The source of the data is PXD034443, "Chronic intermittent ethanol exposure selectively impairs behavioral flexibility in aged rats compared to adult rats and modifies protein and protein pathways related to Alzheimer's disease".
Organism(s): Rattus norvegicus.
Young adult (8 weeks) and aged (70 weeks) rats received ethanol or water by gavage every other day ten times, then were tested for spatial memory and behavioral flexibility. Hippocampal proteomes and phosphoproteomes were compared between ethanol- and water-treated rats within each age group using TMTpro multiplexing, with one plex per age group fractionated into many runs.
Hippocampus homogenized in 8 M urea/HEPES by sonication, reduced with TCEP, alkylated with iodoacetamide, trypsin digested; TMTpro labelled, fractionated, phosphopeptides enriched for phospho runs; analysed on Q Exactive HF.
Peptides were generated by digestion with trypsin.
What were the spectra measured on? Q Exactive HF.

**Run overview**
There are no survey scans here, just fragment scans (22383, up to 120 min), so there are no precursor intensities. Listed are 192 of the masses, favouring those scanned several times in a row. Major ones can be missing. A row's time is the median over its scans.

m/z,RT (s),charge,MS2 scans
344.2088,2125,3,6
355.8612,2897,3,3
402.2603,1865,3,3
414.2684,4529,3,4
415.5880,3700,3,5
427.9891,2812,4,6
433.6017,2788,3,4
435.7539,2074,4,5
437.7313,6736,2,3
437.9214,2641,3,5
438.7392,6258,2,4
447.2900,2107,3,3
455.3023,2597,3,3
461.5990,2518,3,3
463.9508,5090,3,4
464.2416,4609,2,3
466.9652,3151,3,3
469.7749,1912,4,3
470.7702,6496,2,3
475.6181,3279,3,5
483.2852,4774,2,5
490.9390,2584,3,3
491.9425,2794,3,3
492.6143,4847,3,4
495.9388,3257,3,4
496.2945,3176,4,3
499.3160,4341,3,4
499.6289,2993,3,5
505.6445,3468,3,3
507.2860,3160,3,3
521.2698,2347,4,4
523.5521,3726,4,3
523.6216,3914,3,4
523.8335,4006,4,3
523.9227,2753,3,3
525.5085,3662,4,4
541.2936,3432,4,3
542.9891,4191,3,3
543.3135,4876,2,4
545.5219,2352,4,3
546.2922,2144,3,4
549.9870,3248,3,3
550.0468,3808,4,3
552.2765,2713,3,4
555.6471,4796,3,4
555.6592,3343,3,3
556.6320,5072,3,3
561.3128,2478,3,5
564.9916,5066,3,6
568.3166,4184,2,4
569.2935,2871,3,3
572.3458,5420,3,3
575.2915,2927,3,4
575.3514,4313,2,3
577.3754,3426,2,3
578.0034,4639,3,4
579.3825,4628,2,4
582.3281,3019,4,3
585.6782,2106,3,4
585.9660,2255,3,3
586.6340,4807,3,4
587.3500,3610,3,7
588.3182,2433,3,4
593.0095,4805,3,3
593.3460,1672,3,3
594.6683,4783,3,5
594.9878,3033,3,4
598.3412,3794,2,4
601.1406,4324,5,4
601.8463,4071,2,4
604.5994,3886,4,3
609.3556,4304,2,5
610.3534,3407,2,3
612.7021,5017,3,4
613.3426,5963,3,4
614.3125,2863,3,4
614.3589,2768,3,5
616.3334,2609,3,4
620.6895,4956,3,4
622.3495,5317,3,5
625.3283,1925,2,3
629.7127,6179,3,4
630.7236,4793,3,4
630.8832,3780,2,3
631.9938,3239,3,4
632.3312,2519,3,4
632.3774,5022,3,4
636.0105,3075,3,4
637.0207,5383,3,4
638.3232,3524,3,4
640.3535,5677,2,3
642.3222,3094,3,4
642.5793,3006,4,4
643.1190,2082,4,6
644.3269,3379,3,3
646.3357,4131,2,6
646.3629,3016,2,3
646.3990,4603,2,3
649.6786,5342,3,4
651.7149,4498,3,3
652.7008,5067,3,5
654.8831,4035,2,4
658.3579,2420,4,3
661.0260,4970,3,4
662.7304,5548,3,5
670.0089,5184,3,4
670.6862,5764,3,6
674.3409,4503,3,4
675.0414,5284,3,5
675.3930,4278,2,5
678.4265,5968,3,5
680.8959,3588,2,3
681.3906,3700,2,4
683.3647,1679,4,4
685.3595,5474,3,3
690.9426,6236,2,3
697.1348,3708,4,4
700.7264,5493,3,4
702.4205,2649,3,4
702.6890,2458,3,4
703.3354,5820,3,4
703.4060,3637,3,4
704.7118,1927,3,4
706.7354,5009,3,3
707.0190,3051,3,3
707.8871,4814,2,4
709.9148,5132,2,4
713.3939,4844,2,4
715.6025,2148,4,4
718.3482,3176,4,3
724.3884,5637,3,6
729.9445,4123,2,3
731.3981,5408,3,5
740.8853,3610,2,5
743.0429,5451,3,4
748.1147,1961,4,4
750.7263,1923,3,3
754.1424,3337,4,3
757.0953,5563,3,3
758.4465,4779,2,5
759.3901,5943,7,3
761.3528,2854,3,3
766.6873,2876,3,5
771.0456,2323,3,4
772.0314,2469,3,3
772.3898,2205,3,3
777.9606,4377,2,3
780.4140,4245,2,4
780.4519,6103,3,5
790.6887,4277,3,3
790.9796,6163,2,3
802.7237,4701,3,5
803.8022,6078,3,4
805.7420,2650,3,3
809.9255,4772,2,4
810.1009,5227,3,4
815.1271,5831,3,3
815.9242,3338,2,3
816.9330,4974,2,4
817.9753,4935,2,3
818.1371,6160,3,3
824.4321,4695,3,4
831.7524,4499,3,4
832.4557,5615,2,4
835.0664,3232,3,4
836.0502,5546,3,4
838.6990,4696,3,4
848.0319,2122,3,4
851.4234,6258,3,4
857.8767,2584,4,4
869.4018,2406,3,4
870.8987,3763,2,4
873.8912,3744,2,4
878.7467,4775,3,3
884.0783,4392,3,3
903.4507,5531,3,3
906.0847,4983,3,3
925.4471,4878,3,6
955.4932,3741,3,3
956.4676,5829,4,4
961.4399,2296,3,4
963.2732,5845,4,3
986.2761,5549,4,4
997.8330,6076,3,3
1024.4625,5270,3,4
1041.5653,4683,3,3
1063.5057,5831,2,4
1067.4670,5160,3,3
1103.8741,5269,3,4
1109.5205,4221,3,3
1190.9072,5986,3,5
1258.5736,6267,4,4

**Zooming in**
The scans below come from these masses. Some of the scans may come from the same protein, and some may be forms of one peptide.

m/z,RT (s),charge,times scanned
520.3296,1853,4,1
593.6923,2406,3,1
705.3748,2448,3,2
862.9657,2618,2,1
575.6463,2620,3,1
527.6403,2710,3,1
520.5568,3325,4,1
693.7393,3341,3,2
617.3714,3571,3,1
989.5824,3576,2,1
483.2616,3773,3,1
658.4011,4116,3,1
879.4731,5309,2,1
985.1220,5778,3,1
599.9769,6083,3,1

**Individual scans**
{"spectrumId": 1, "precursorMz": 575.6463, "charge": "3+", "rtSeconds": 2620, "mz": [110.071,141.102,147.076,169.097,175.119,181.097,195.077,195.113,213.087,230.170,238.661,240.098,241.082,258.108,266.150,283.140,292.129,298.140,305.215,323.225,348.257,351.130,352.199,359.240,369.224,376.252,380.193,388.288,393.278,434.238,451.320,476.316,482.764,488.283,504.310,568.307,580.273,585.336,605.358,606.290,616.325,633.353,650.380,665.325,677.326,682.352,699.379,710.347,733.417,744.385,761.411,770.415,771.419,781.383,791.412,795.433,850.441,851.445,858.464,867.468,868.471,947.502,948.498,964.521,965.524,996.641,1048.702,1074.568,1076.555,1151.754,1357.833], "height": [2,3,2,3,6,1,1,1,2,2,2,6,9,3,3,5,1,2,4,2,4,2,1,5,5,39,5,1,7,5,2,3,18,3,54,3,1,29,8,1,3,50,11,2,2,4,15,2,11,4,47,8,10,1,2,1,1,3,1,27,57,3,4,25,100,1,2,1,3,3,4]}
Labelled peaks: b_2+ (504.310) | b_3+ (633.353) | b_4+ (761.411) | b_1+ (376.252) | y_5+ (585.336) | y_8+ (867.468) | y_9+ (964.521) | y_9++ (482.764) | y_6+ (699.379) | a_4+ (733.417) | a_3+ (605.358) | y_7+ (770.415) | y_1+ (175.119) | QE-H2O internal (240.098) | y_3+ (359.240) | y_8++ (434.238) | PPAN internal (380.193) | PAN internal (283.140) | whole tag (305.215) | a_1+ (348.257) | b_4-NH3+ (744.385) | y_6-NH3+ (682.352) | b_3-NH3+ (616.325) | a_2+ (476.316) | PA internal (169.097) | QE internal (258.108) | y_5-NH3+ (568.307) | y_9-NH3+ (947.502) | PPA internal (266.150) | PA-CO internal (141.102) | y_4+ (488.283) | PEA internal (298.140) | b_5+ (858.464) | y_10-H2O+ (1074.568) | PP internal (195.113) | y_8-NH3+ (850.441) | PPANPE internal (606.290) | PANPEA internal (580.273)
Peptide candidates:
  (tmtpro)-AQEQPPANPEALR: 99%
Source protein: Proline dehydrogenase (Prodh, F1MAR6)

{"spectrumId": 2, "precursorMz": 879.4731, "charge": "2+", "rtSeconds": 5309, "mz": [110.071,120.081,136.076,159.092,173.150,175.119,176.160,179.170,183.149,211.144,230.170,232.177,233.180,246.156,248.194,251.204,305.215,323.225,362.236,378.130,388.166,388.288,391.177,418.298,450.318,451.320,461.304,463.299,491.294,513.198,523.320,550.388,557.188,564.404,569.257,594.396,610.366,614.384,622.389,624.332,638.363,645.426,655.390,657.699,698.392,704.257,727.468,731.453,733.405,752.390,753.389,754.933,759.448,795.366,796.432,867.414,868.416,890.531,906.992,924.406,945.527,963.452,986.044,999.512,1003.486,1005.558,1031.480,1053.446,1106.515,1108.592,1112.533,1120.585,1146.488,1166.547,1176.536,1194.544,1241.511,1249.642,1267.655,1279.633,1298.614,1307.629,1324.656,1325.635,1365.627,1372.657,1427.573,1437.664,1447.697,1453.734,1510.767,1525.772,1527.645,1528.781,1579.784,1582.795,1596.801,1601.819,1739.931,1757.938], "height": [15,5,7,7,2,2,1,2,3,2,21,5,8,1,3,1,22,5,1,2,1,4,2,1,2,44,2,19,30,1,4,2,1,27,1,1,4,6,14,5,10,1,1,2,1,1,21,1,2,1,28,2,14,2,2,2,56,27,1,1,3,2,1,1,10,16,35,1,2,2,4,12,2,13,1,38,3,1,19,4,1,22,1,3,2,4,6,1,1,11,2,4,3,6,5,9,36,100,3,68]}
Labelled peaks: prec+ (1757.938) | b_4+ (868.416) | y_1+ (451.320) | b_6+ (1194.544) | b_5+ (1031.480) | b_1+ (491.294) | b_3+ (753.389) | y_4+ (890.531) | y_2+ (564.404) | whole tag (305.215) | b_7+ (1307.629) | y_3+ (727.468) | y_7+ (1267.655) | a_1+ (463.299) | y_5+ (1005.558) | a_6+ (1166.547) | y_6+ (1120.585) | b_2+ (638.363) | a_5+ (1003.486) | immonium W (159.092) | immonium Y (136.076) | immonium F (120.081) | a_2+ (610.366) | a_7+ (1279.633) | FDD internal (378.130) | DDYY internal (557.188) | b_6-H2O+ (1176.536) | y_7-H2O+ (1249.642)
Peptide candidates:
  (tmtpro)-WFDDYYLK(tmtpro): 99%
Source protein: Metabotropic glutamate receptor 5 (Grm5, P31424)
Probably co-isolated: (tmtpro)-AFVHWYVGEGMEEGEFSEAR, 3+, precursor 878.75. Ions: y_1+ (175.119) | y_2+ (246.156) | b_2+ (523.320) | b_3+ (622.389) | b_4+ (759.448) | y_7+ (795.366) | y_8+ (924.406) | b_5+ (945.527) | y_9+ (1053.446) | b_6+ (1108.592) | y_11+ (1241.511) | y_13+ (1427.573)

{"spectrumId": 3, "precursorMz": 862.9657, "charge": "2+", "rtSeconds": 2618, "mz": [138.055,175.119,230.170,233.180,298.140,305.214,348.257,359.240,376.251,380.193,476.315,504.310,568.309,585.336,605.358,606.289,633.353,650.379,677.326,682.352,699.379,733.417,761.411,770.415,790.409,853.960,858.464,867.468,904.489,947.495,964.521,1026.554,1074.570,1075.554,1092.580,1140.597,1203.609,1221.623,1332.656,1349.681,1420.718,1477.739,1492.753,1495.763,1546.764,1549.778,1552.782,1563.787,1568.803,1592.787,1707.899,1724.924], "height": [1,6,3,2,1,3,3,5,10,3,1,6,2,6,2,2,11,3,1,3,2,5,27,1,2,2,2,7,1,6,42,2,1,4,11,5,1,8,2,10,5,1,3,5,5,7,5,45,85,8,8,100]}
The same neutral mass as scan 1, at another charge and at about the same time. The peaks in common include scan 1's b_5+, y_1+, y_3+, y_5+, y_6+, y_7+, y_8+ and y_9+.
Labelled peaks: prec+ (1724.924) | y_9+ (964.521) | b_4+ (761.411) | y_10+ (1092.580) | b_3+ (633.353) | y_12+ (1349.681) | b_1+ (376.251) | y_11+ (1221.623) | y_8+ (867.468) | y_9-NH3+ (947.495) | y_5+ (585.336) | y_1+ (175.119) | b_2+ (504.310) | a_4+ (733.417) | y_3+ (359.240) | b_8+ (1140.597) | y_10-NH3+ (1075.554) | a_1+ (348.257) | PPAN internal (380.193) | whole tag (305.214) | y_6-NH3+ (682.352) | y_12-NH3+ (1332.656) | a_3+ (605.358) | y_6+ (699.379) | b_7+ (1026.554) | y_5-NH3+ (568.309) | PPANPE internal (606.289) | prec-H2O++ (853.960) | b_5+ (858.464) | PEA internal (298.140) | y_11-H2O+ (1203.609) | y_10-H2O+ (1074.570) | a_2+ (476.315) | y_7+ (770.415)
Peptide candidates:
  (tmtpro)-AQEQPPANPEALR: 99%
Source protein: Proline dehydrogenase (Prodh, F1MAR6)

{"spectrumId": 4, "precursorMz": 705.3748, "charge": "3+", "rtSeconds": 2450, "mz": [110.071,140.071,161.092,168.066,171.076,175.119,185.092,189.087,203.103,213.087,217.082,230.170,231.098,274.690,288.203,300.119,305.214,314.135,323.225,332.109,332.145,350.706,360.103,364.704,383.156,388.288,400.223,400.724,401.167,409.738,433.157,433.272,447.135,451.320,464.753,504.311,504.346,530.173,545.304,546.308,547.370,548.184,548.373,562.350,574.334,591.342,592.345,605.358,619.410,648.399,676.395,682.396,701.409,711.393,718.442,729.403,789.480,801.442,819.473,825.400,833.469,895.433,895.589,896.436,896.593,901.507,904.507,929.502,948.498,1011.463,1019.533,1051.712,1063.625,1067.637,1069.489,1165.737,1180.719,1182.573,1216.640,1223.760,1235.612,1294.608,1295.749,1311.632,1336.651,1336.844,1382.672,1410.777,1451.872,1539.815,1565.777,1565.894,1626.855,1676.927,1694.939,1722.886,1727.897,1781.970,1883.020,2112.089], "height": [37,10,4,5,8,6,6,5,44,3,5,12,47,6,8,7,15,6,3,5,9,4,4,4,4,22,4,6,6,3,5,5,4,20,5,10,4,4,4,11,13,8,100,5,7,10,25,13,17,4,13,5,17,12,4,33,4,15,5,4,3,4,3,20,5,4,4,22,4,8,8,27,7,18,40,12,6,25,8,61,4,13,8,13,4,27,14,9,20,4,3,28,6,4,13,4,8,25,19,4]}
Labelled peaks: y_2+ (548.373) | y_6+ (1223.760) | b_2+ (231.098) | a_2+ (203.103) | y_4+ (1051.712) | y_7+ (1336.844) | y_1+ (451.320) | y_8+ (1451.872) | y_3+ (619.410) | whole tag (305.214) | GDK(tmtpro) internal (605.358) | GDK(tmtpro)A internal (676.395) | b_3+ (332.145) | b_4-H2O+ (401.167) | b_3-H2O+ (314.135) | y_2++ (274.690) | TSED internal (433.157) | SED internal (332.109) | SEDD internal (447.135) | LGDK(tmtpro) internal (718.442) | EDD internal (360.103) | b_2-H2O+ (213.087)
Peptide candidates:
  TETSEDDLGDK(tmtpro)APK(tmtpro): 99%
Source protein: Receptor expression-enhancing protein (Reep2, A0A0G2K1L5)

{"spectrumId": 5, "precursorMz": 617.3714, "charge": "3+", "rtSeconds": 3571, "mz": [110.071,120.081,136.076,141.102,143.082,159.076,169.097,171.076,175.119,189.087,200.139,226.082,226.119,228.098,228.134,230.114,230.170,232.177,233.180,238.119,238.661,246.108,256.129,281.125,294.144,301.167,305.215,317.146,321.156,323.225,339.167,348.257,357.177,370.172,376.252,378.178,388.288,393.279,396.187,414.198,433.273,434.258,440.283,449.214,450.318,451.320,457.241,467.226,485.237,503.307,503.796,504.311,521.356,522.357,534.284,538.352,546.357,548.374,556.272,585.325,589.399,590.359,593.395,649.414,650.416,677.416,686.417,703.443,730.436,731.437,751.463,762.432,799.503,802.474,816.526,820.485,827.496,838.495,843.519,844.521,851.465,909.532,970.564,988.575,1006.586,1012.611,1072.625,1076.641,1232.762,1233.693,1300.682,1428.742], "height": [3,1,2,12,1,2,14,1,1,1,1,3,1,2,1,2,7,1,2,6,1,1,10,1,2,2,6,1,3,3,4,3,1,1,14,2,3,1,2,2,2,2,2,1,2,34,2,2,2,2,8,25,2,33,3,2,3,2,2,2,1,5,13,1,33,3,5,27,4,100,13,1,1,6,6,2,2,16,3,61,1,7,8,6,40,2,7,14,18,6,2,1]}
Labelled peaks: b_4+ (731.437) | b_5+ (844.521) | y_8+ (1006.586) | y_1+ (451.320) | y_4+ (650.416) | y_2+ (522.357) | a_4+ (703.443) | b_2+ (504.311) | y_10+ (1232.762) | y_6+ (838.495) | PA internal (169.097) | b_1+ (376.252) | y_3+ (593.395) | y_5+ (751.463) | PA-CO internal (141.102) | PAS internal (256.129) | y_8++ (503.796) | y_7+ (909.532) | y_8-H2O+ (988.575) | PAS-H2O internal (238.119) | a_5+ (816.526) | whole tag (305.215) | a_3+ (590.359) | a_1+ (348.257) | AS internal (159.076) | PASTGA internal (485.237) | b_5-NH3+ (827.496) | y_6-H2O+ (820.485) | b_7+ (1012.611) | STG-H2O internal (228.098) | PASTG internal (414.198) | TGA internal (230.114) | ST-H2O internal (171.076) | NI-CO internal (200.139) | ASTG internal (317.146) | PAST internal (357.177) | NI internal (228.134) | AA internal (143.082) | ST internal (189.087) | STG internal (246.108)
Peptide candidates:
  (tmtpro)-AQNIIPASTGAAK(tmtpro): 99%
Source protein: Glyceraldehyde-3-phosphate dehydrogenase (Gapdh, P04797)

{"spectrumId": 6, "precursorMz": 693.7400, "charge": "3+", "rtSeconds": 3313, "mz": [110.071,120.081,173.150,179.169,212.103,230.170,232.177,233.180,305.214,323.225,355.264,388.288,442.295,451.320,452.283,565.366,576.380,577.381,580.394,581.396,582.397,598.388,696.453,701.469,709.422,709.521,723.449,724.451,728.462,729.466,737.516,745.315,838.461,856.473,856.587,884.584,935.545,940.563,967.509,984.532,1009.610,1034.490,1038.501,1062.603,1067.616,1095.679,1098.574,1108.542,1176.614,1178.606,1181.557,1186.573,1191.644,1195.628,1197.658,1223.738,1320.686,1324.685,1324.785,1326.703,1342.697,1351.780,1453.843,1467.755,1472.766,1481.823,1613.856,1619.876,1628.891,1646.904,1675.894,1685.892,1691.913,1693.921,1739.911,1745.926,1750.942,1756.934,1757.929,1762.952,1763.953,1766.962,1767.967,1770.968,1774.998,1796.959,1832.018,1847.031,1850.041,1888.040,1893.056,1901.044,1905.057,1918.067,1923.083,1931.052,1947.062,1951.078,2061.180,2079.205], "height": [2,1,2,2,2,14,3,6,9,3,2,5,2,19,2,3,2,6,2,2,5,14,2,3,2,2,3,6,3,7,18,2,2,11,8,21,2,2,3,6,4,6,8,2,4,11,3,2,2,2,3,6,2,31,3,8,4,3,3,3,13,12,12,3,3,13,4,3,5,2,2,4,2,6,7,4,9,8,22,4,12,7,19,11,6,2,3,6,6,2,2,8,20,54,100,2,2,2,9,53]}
Labelled peaks: prec+ (2079.205) | y_7+ (1195.628) | b_2+ (884.584) | y_1+ (451.320) | b_1+ (737.516) | y_2+ (598.388) | b_7+ (1481.823) | y_8+ (1342.697) | y_4+ (856.473) | b_4+ (1095.679) | whole tag (305.214) | a_2+ (856.587) | b_5+ (1223.738) | y_5+ (984.532) | b_8+ (1628.891) | y_5-NH3+ (967.509) | y_6+ (1098.574) | y_8-H2O+ (1324.685) | y_7-NH3+ (1178.606) | y_4-H2O+ (838.461) | y_3-H2O+ (709.422) | PNQEEF internal (745.315) | a_1+ (709.521) | immonium F (120.081)
Peptide candidates:
  (tmtpro)-K(tmtpro)FPNQEEFK(tmtpro): 99%
Source protein: 2-methoxy-6-polyprenyl-1,4-benzoquinol methylase, mitochondrial (Coq5, Q4G064)

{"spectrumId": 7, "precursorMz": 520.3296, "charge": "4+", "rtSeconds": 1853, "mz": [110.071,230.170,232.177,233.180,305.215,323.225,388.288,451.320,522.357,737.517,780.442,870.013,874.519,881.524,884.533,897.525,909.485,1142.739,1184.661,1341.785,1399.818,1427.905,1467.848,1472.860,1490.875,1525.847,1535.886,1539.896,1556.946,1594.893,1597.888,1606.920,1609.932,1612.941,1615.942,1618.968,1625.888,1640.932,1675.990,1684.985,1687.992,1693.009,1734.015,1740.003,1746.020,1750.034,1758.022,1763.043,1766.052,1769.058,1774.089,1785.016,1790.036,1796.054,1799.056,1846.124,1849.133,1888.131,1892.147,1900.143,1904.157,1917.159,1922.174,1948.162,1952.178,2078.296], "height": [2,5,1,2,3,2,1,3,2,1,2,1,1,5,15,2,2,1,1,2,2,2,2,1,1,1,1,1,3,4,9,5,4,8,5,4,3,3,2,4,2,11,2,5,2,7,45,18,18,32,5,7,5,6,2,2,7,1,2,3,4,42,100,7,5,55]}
Labelled peaks: prec+ (2078.296) | y_1+ (451.320) | b_5+ (1556.946) | whole tag (305.215) | y_2+ (522.357) | y_4+ (780.442) | y_6+ (1341.785) | b_4+ (1427.905) | y_5+ (909.485) | b_1+ (737.517)
Peptide candidates:
  (tmtpro)-K(tmtpro)K(tmtpro)EEEAK(tmtpro): 90%
Source protein: NudC domain containing 3 (Nudcd3, A0A8I6A4I4)

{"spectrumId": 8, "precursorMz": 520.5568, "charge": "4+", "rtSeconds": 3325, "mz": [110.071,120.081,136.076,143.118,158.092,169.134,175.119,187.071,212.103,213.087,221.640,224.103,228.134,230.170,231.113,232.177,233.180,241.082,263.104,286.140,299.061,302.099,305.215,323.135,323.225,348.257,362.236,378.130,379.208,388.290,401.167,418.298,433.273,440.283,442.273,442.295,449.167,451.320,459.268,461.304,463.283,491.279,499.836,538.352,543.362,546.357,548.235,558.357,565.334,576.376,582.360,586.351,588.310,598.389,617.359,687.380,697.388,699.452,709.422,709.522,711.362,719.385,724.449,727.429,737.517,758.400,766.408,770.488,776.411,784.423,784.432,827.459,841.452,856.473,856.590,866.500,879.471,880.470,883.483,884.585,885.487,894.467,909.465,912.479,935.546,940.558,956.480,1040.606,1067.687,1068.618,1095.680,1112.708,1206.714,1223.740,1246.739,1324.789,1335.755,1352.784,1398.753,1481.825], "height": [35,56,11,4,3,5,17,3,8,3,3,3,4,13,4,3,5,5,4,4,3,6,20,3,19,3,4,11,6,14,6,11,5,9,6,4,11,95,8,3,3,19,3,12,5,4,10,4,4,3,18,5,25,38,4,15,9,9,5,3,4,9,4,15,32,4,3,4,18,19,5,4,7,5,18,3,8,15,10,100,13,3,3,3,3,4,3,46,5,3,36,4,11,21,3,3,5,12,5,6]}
The same neutral mass as scan 6, in a different charge state and at about the same time. Recurring here: scan 6's b_1+, b_2+, b_4+, b_5+, b_7+, y_1+, y_2+ and y_4+.
Labelled peaks: b_2+ (884.585) | y_1+ (451.320) | immonium F (120.081) | y_2+ (598.389) | b_4+ (1095.680) | b_1+ (737.517) | b_5+ (1223.740) | whole tag (305.215) | a_2+ (856.590) | y_3+ (727.429) | b_6+ (1352.784) | b_5-NH3+ (1206.714) | PN internal (212.103) | b_7+ (1481.825) | a_4+ (1067.687) | b_6-NH3+ (1335.755) | y_3-H2O+ (709.422) | y_4+ (856.473) | a_6+ (1324.789) | a_1+ (709.522)
Peptide candidates:
  (tmtpro)-K(tmtpro)FPNQEEFK(tmtpro): 99%
Source protein: 2-methoxy-6-polyprenyl-1,4-benzoquinol methylase, mitochondrial (Coq5, Q4G064)

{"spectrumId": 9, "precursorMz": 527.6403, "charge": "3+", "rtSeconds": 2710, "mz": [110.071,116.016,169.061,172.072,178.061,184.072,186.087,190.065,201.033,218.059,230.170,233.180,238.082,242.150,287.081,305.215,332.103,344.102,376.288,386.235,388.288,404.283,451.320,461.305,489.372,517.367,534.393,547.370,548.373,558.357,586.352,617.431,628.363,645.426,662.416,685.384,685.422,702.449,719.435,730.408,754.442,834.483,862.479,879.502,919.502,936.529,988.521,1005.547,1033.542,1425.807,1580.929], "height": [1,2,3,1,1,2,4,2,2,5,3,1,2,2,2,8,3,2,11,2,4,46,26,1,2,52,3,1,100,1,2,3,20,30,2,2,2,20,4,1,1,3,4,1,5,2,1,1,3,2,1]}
Labelled peaks: y_2+ (548.373) | b_2+ (517.367) | b_1+ (404.283) | b_3+ (645.426) | y_1+ (451.320) | b_4+ (702.449) | a_1+ (376.288) | whole tag (305.215) | b_6+ (919.502) | GC(cam) internal (218.059) | b_5+ (862.479) | y_4+ (719.435) | QG internal (186.087) | a_5+ (834.483) | b_7+ (1033.542) | a_3+ (617.431) | C(cam)GN internal (332.103) | a_2+ (489.372) | b_4-NH3+ (685.422) | GC(cam)-CO internal (190.065) | IQ internal (242.150) | y_3+ (662.416) | GN internal (172.072) | a_7+ (1005.547)
Peptide candidates:
  (tmtpro)-VIQGC(cam)GNPK(tmtpro): 99%
Source protein: Glypican-1 (Gpc1, P35053)

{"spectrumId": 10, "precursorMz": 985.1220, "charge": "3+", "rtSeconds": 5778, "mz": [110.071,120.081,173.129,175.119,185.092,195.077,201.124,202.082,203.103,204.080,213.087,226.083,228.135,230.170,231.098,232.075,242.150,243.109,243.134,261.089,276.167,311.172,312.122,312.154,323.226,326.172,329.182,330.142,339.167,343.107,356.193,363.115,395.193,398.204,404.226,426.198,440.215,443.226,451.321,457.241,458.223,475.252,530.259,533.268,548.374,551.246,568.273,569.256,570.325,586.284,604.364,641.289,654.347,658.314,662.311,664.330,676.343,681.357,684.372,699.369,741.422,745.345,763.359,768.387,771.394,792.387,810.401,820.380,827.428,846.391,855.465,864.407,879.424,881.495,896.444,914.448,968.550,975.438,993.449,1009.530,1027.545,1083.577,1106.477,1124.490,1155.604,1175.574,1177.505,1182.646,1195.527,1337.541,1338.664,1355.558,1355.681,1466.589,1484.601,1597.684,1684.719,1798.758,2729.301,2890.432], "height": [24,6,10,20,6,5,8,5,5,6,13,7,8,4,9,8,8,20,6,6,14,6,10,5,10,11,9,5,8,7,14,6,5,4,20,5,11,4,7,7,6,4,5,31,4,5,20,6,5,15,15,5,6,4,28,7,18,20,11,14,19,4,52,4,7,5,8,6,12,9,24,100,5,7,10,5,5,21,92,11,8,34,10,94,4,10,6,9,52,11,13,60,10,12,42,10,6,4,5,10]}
Labelled peaks: y_7+ (864.407) | y_9+ (1124.490) | y_8+ (993.449) | y_11+ (1355.558) | y_6+ (763.359) | y_10+ (1195.527) | y_12+ (1484.601) | y_4+ (533.268) | y_5+ (662.311) | y_8-H2O+ (975.438) | b_5-H2O+ (568.273) | NQ internal (243.109) | y_3+ (404.226) | b_6-H2O+ (681.357) | y_1+ (175.119) | b_5+ (586.284) | LNQ internal (356.193) | y_2+ (276.167) | b_6+ (699.369) | b_2-H2O+ (213.087) | b_12-H2O+ (1338.664) | b_7+ (827.428) | y_12-H2O+ (1466.589) | b_4-H2O+ (440.215) | b_9-H2O+ (1009.530) | b_3-H2O+ (326.172) | y_11-H2O+ (1337.541) | y_9-H2O+ (1106.477) | y_13+ (1597.684) | b_8-H2O+ (896.444) | SL-CO internal (173.129) | TLN internal (329.182) | y_7-H2O+ (846.391) | b_2+ (231.098) | QL internal (242.150) | SL internal (201.124) | C(cam)A internal (232.075) | LN internal (228.135) | b_7-NH3+ (810.401) | b_9+ (1027.545) | TLNQ internal (457.241) | LE internal (243.134) | C(cam)AM internal (363.115) | b_5-NH3+ (569.256) | ME internal (261.089) | b_4+ (458.223) | C(cam)A-CO internal (204.080) | y_14+ (1684.719) | TLN-H2O internal (311.172) | QNS internal (330.142) | a_2+ (203.103) | NS internal (202.082) | SLQN internal (443.226) | b_10+ (1155.604) | y_15+ (1798.758) | y_6-H2O+ (745.345)
Peptide candidates:
  ETLNQLQSLQNSLEC(cam)AMETTEEQTR: 99%
Source protein: N-terminal EF-hand calcium-binding protein 1 (Necab1, Q9ESB5)

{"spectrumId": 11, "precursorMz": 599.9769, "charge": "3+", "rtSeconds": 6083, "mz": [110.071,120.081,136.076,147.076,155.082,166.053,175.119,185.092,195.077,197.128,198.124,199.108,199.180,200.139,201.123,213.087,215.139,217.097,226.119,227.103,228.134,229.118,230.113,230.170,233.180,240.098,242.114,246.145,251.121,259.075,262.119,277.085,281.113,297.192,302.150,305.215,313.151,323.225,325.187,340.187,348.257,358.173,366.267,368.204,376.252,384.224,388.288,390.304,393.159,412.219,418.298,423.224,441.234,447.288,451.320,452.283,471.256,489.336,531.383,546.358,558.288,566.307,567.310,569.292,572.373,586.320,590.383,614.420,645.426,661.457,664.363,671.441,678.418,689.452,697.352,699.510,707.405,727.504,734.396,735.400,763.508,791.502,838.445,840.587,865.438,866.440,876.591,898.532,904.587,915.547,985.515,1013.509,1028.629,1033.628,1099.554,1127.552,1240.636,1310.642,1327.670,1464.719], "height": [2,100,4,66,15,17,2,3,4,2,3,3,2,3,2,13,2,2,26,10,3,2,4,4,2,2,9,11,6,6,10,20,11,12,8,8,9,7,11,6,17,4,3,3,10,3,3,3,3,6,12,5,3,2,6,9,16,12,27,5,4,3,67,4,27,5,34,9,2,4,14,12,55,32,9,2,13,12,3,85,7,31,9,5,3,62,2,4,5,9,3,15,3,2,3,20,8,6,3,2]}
Labelled peaks: immonium F (120.081) | b_4+ (735.400) | b_2+ (567.310) | y_1+ (147.076) | b_5+ (866.440) | PGA internal (226.119) | b_7+ (1127.552) | y_5+ (471.256) | PG internal (155.082) | b_6+ (1013.509) | b_3+ (664.363) | DP internal (213.087) | a_4+ (707.405) | PGAV internal (325.187) | y_2+ (246.145) | FN internal (262.119) | SPGA internal (313.151) | b_1+ (452.283) | a_5+ (838.445) | SPG internal (242.114) | whole tag (305.215) | b_8+ (1240.636) | b_9-NH3+ (1310.642) | NISP internal (412.219) | y_6+ (558.288) | y_2-H2O+ (228.134) | SP internal (185.092) | a_6+ (985.515) | MFN internal (393.159) | a_7+ (1099.554) | b_9+ (1327.670) | y_2-NH3+ (229.118) | IS internal (201.123) | b_11-NH3+ (1464.719)
Peptide candidates:
  (tmtpro)-FDPAMFNISPGAVQ: 99%
Source protein: NudC domain containing 3 (Nudcd3, A0A8I6A4I4)

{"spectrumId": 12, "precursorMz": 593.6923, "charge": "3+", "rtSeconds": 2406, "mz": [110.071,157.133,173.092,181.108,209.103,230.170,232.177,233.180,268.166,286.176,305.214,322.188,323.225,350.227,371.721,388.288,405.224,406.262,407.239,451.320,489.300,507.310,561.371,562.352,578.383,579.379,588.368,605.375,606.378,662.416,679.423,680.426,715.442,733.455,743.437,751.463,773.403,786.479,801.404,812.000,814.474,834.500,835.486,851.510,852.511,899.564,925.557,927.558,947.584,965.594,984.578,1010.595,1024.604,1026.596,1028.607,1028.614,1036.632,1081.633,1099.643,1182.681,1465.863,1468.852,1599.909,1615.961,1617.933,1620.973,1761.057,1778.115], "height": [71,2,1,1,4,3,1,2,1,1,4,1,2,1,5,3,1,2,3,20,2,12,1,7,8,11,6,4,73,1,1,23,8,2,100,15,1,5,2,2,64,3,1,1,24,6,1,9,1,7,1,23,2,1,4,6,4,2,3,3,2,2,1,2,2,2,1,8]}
Labelled peaks: b_4+ (743.437) | b_3+ (606.378) | immonium H (110.071) | b_5+ (814.474) | y_5+ (852.511) | y_3+ (680.426) | b_7-H2O+ (1010.595) | y_1+ (451.320) | y_4+ (751.463) | b_2+ (507.310) | y_2+ (579.379) | b_6+ (927.558) | a_3+ (578.383) | a_4+ (715.442) | y_6+ (965.594) | y_2-NH3+ (562.352) | a_6+ (899.564) | b_3-H2O+ (588.368) | a_5+ (786.479) | b_7+ (1028.607) | whole tag (305.214) | HA internal (209.103) | y_7+ (1036.632) | b_8+ (1099.643) | b_9-H2O+ (1182.681) | y_5-H2O+ (834.500) | b_8-H2O+ (1081.633) | b_2-H2O+ (489.300) | b_1+ (406.262) | y_4-H2O+ (733.455) | AIT internal (286.176) | y_2-H2O+ (561.371) | y_3-H2O+ (662.416) | AIT-H2O internal (268.166) | y_5-NH3+ (835.486) | TA internal (173.092) | HA-CO internal (181.108) | HAI internal (322.188) | y_6-H2O+ (947.584)
Peptide candidates:
  (tmtpro)-TTVHAITATQK(tmtpro): 99%
Source protein: Glyceraldehyde-3-phosphate dehydrogenase (Gapdh, P04797)

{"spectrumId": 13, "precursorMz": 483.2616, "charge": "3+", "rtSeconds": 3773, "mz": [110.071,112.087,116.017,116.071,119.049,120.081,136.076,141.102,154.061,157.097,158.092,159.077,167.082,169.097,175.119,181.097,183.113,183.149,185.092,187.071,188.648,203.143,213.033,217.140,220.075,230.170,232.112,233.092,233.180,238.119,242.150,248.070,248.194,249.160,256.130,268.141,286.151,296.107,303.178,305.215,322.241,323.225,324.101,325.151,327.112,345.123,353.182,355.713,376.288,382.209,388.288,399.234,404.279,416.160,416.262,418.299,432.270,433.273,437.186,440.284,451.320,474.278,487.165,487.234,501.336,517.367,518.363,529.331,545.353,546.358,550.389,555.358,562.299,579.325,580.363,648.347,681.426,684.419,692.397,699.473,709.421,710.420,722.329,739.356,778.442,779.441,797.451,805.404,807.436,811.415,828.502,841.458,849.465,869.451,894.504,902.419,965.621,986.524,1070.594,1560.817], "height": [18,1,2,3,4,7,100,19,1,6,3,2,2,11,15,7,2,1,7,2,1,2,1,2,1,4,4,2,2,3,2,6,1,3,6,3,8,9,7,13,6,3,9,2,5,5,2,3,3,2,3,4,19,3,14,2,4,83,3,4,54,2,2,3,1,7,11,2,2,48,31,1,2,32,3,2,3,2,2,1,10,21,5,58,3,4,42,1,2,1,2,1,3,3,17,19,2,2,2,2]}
Labelled peaks: immonium Y (136.076) | b_1+ (433.273) | y_5+ (739.356) | b_2+ (546.358) | y_4+ (579.325) | y_6+ (902.419) | y_1+ (175.119) | y_3+ (416.262) | whole tag (305.215) | a_2+ (518.363) | b_3+ (709.421) | YC(cam)-CO internal (296.107) | YC(cam) internal (324.101) | y_2-NH3+ (286.151) | y_2+ (303.178) | y_5-NH3+ (722.329) | y_3-NH3+ (399.234) | a_3+ (681.426) | IYC(cam) internal (437.186) | b_4+ (869.451) | y_1-NH3+ (158.092) | LQ internal (242.150) | y_4-NH3+ (562.299) | b_3-NH3+ (692.397) | b_2-NH3+ (529.331) | YC(cam)Y internal (487.165) | a_4+ (841.458) | immonium R-NH3 (112.087)
Peptide candidates:
  (tmtpro)-QIYC(cam)YLQR: 99%
Source protein: Metabotropic glutamate receptor 5 (Grm5, P31424)

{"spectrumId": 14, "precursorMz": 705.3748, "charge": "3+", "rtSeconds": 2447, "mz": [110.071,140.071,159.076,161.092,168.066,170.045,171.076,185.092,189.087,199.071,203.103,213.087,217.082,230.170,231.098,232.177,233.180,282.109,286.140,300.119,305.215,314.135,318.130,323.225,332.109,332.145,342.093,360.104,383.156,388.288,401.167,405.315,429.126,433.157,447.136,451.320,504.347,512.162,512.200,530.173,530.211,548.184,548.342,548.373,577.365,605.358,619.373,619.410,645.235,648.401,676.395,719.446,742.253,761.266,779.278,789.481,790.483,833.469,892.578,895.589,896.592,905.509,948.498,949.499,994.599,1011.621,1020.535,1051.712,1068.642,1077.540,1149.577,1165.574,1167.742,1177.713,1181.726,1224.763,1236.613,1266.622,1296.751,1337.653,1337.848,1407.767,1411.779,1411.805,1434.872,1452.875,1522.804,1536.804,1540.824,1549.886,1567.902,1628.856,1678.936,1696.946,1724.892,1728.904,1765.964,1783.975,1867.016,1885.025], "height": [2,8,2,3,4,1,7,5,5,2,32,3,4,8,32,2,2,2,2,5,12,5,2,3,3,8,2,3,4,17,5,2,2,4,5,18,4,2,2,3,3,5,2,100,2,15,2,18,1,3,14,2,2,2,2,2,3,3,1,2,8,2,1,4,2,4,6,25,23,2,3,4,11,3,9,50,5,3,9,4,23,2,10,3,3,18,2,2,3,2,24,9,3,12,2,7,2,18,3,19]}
The same precursor as scan 4 and at about the same time. Recurring here: that scan's b_2+, b_3+, y_1+, y_2+, y_3+ and y_4+.
Labelled peaks: y_2+ (548.373) | b_2+ (231.098) | a_2+ (203.103) | y_4+ (1051.712) | y_3+ (619.410) | y_1+ (451.320) | GDK(tmtpro) internal (605.358) | GDK(tmtpro)A internal (676.395) | whole tag (305.215) | b_3+ (332.145) | b_4-H2O+ (401.167) | SEDD internal (447.136) | b_3-H2O+ (314.135) | ETS-H2O internal (300.119) | TSED internal (433.157) | b_2-H2O+ (213.087) | SED internal (332.109) | b_5-H2O+ (530.211) | EDD internal (360.104) | DK(tmtpro)A internal (619.373) | ETS internal (318.130) | DLG internal (286.140) | y_9-NH3+ (1549.886) | EDD-H2O internal (342.093) | b_6-H2O+ (645.235)
Peptide candidates:
  TETSEDDLGDK(tmtpro)APK(tmtpro): 90%
Source protein: Receptor expression-enhancing protein (Reep2, A0A0G2K1L5)

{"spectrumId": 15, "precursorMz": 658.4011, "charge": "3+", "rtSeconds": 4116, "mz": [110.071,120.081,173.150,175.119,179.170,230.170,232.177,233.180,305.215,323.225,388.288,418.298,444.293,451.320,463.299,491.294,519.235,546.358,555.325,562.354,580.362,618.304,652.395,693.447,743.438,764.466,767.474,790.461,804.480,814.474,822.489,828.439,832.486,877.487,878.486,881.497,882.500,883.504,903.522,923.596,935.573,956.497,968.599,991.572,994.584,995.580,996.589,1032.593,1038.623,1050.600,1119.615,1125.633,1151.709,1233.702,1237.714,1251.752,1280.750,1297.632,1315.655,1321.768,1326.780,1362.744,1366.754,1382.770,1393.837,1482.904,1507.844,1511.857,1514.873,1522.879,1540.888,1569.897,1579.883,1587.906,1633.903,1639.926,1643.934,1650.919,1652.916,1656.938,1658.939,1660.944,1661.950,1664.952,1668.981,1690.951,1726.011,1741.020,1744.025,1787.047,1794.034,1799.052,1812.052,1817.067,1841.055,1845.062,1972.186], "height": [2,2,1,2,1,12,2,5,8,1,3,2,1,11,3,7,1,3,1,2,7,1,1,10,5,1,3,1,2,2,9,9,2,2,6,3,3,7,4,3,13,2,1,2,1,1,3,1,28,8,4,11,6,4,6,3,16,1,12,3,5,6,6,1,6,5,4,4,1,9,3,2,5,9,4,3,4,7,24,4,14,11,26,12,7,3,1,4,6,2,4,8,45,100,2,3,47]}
Labelled peaks: b_3+ (1038.623) | b_5+ (1280.750) | y_5+ (935.573) | y_1+ (451.320) | y_3+ (693.447) | b_7+ (1522.879) | y_4+ (822.489) | y_6+ (1050.600) | whole tag (305.215) | y_2+ (580.362) | b_1+ (491.294) | b_6+ (1393.837) | b_4+ (1151.709) | y_7+ (1482.904) | a_1+ (463.299) | b_2+ (923.596) | y_2-H2O+ (562.354) | y_4-H2O+ (804.480) | prec-H2O+++ (652.395) | y_6-H2O+ (1032.593) | K(tmtpro)DIE internal (790.461)
Peptide candidates:
  (tmtpro)-WK(tmtpro)DIELEK(tmtpro): 99%
Source protein: ADP-ribosylation factor GTPase-activating protein 1 (Arfgap1, Q62848)

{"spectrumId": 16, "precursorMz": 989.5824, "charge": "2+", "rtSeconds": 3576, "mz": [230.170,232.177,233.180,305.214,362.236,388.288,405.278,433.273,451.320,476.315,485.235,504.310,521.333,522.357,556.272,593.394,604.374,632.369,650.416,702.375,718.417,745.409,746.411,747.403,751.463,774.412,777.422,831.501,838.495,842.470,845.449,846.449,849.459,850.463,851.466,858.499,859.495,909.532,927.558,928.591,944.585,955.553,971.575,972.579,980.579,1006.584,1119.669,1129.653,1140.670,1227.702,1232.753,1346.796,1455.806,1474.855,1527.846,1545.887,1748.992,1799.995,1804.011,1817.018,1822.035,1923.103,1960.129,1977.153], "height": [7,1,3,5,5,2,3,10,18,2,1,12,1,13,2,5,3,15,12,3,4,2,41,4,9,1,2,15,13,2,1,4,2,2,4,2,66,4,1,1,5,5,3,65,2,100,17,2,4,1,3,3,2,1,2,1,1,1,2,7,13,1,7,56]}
Relative to scan 5, the neutral mass is about 128.06 Da heavier. The peaks in common include that scan's y_2+, y_3+, y_4+, y_5+, y_6+, y_7+, y_8+ and y_10+. Moved by the same mass: that scan's b_1+ to 504.310 (b_3+ here), b_2+ to 632.369 (b_4+ here), b_4+ to 859.495 (b_6+ here), b_5+ to 972.579 (b_7+ here), b_7+ to 1140.670 (b_9+ here).
Labelled peaks: y_8+ (1006.584) | b_6+ (859.495) | b_7+ (972.579) | b_5+ (746.411) | y_1+ (451.320) | y_9+ (1119.669) | b_4+ (632.369) | a_6+ (831.501) | y_6+ (838.495) | y_2+ (522.357) | b_3+ (504.310) | y_4+ (650.416) | b_2+ (433.273) | y_5+ (751.463) | a_7+ (944.585) | b_1+ (362.236) | y_3+ (593.394) | whole tag (305.214) | b_7-NH3+ (955.553) | y_7+ (909.532) | a_5+ (718.417) | b_9+ (1140.670) | y_11+ (1346.796) | y_10+ (1232.753) | a_2+ (405.278) | a_4+ (604.374) | prec-H2O++ (980.579) | a_3+ (476.315) | b_6-NH3+ (842.470) | b_14+ (1527.846) | b_10+ (1227.702) | PASTGA internal (485.235) | y_13+ (1545.887) | y_12+ (1474.855)
Peptide candidates:
  (tmtpro)-GAAQNIIPASTGAAK(tmtpro): 99%
Source protein: Glyceraldehyde-3-phosphate dehydrogenase (Gapdh, P04797)

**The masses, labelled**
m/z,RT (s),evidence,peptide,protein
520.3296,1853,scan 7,(tmtpro)-K(tmtpro)K(tmtpro)EEEAK(tmtpro),Nudcd3
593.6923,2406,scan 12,(tmtpro)-TTVHAITATQK(tmtpro),Gapdh
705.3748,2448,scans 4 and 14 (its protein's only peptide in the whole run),TETSEDDLGDK(tmtpro)APK(tmtpro),Reep2 (rests on one peptide)
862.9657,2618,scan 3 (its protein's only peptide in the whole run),(tmtpro)-AQEQPPANPEALR,Prodh (rests on one peptide)
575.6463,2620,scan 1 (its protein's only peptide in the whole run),(tmtpro)-AQEQPPANPEALR,Prodh (rests on one peptide)
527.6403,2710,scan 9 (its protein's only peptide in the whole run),(tmtpro)-VIQGC(cam)GNPK(tmtpro),Gpc1 (rests on one peptide)
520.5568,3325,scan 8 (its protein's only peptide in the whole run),(tmtpro)-K(tmtpro)FPNQEEFK(tmtpro),Coq5 (rests on one peptide)
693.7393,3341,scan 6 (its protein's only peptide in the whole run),(tmtpro)-K(tmtpro)FPNQEEFK(tmtpro),Coq5 (rests on one peptide)
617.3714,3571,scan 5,(tmtpro)-AQNIIPASTGAAK(tmtpro),Gapdh
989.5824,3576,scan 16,(tmtpro)-GAAQNIIPASTGAAK(tmtpro),Gapdh
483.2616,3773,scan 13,(tmtpro)-QIYC(cam)YLQR,Grm5
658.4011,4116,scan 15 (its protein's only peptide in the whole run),(tmtpro)-WK(tmtpro)DIELEK(tmtpro),Arfgap1 (rests on one peptide)
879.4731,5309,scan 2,(tmtpro)-WFDDYYLK(tmtpro),Grm5
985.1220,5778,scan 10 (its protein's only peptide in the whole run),ETLNQLQSLQNSLEC(cam)AMETTEEQTR,Necab1 (rests on one peptide)
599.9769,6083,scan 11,(tmtpro)-FDPAMFNISPGAVQ,Nudcd3

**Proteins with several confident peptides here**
- Scans 2 and 13: 2 peptides of Metabotropic glutamate receptor 5 (Grm5, P31424). These scans cover residues 335-342 and 640-647 of its 1203 residues.
- Scans 5, 12 and 16: 3 peptides of Glyceraldehyde-3-phosphate dehydrogenase (Gapdh, P04797). These scans cover residues 174-184 and 199-213 of its 333 residues.
- Scans 7 and 11: 2 peptides of NudC domain containing 3 (Nudcd3, A0A8I6A4I4). These scans cover residues 90-96 and 349-362 of its 363 residues.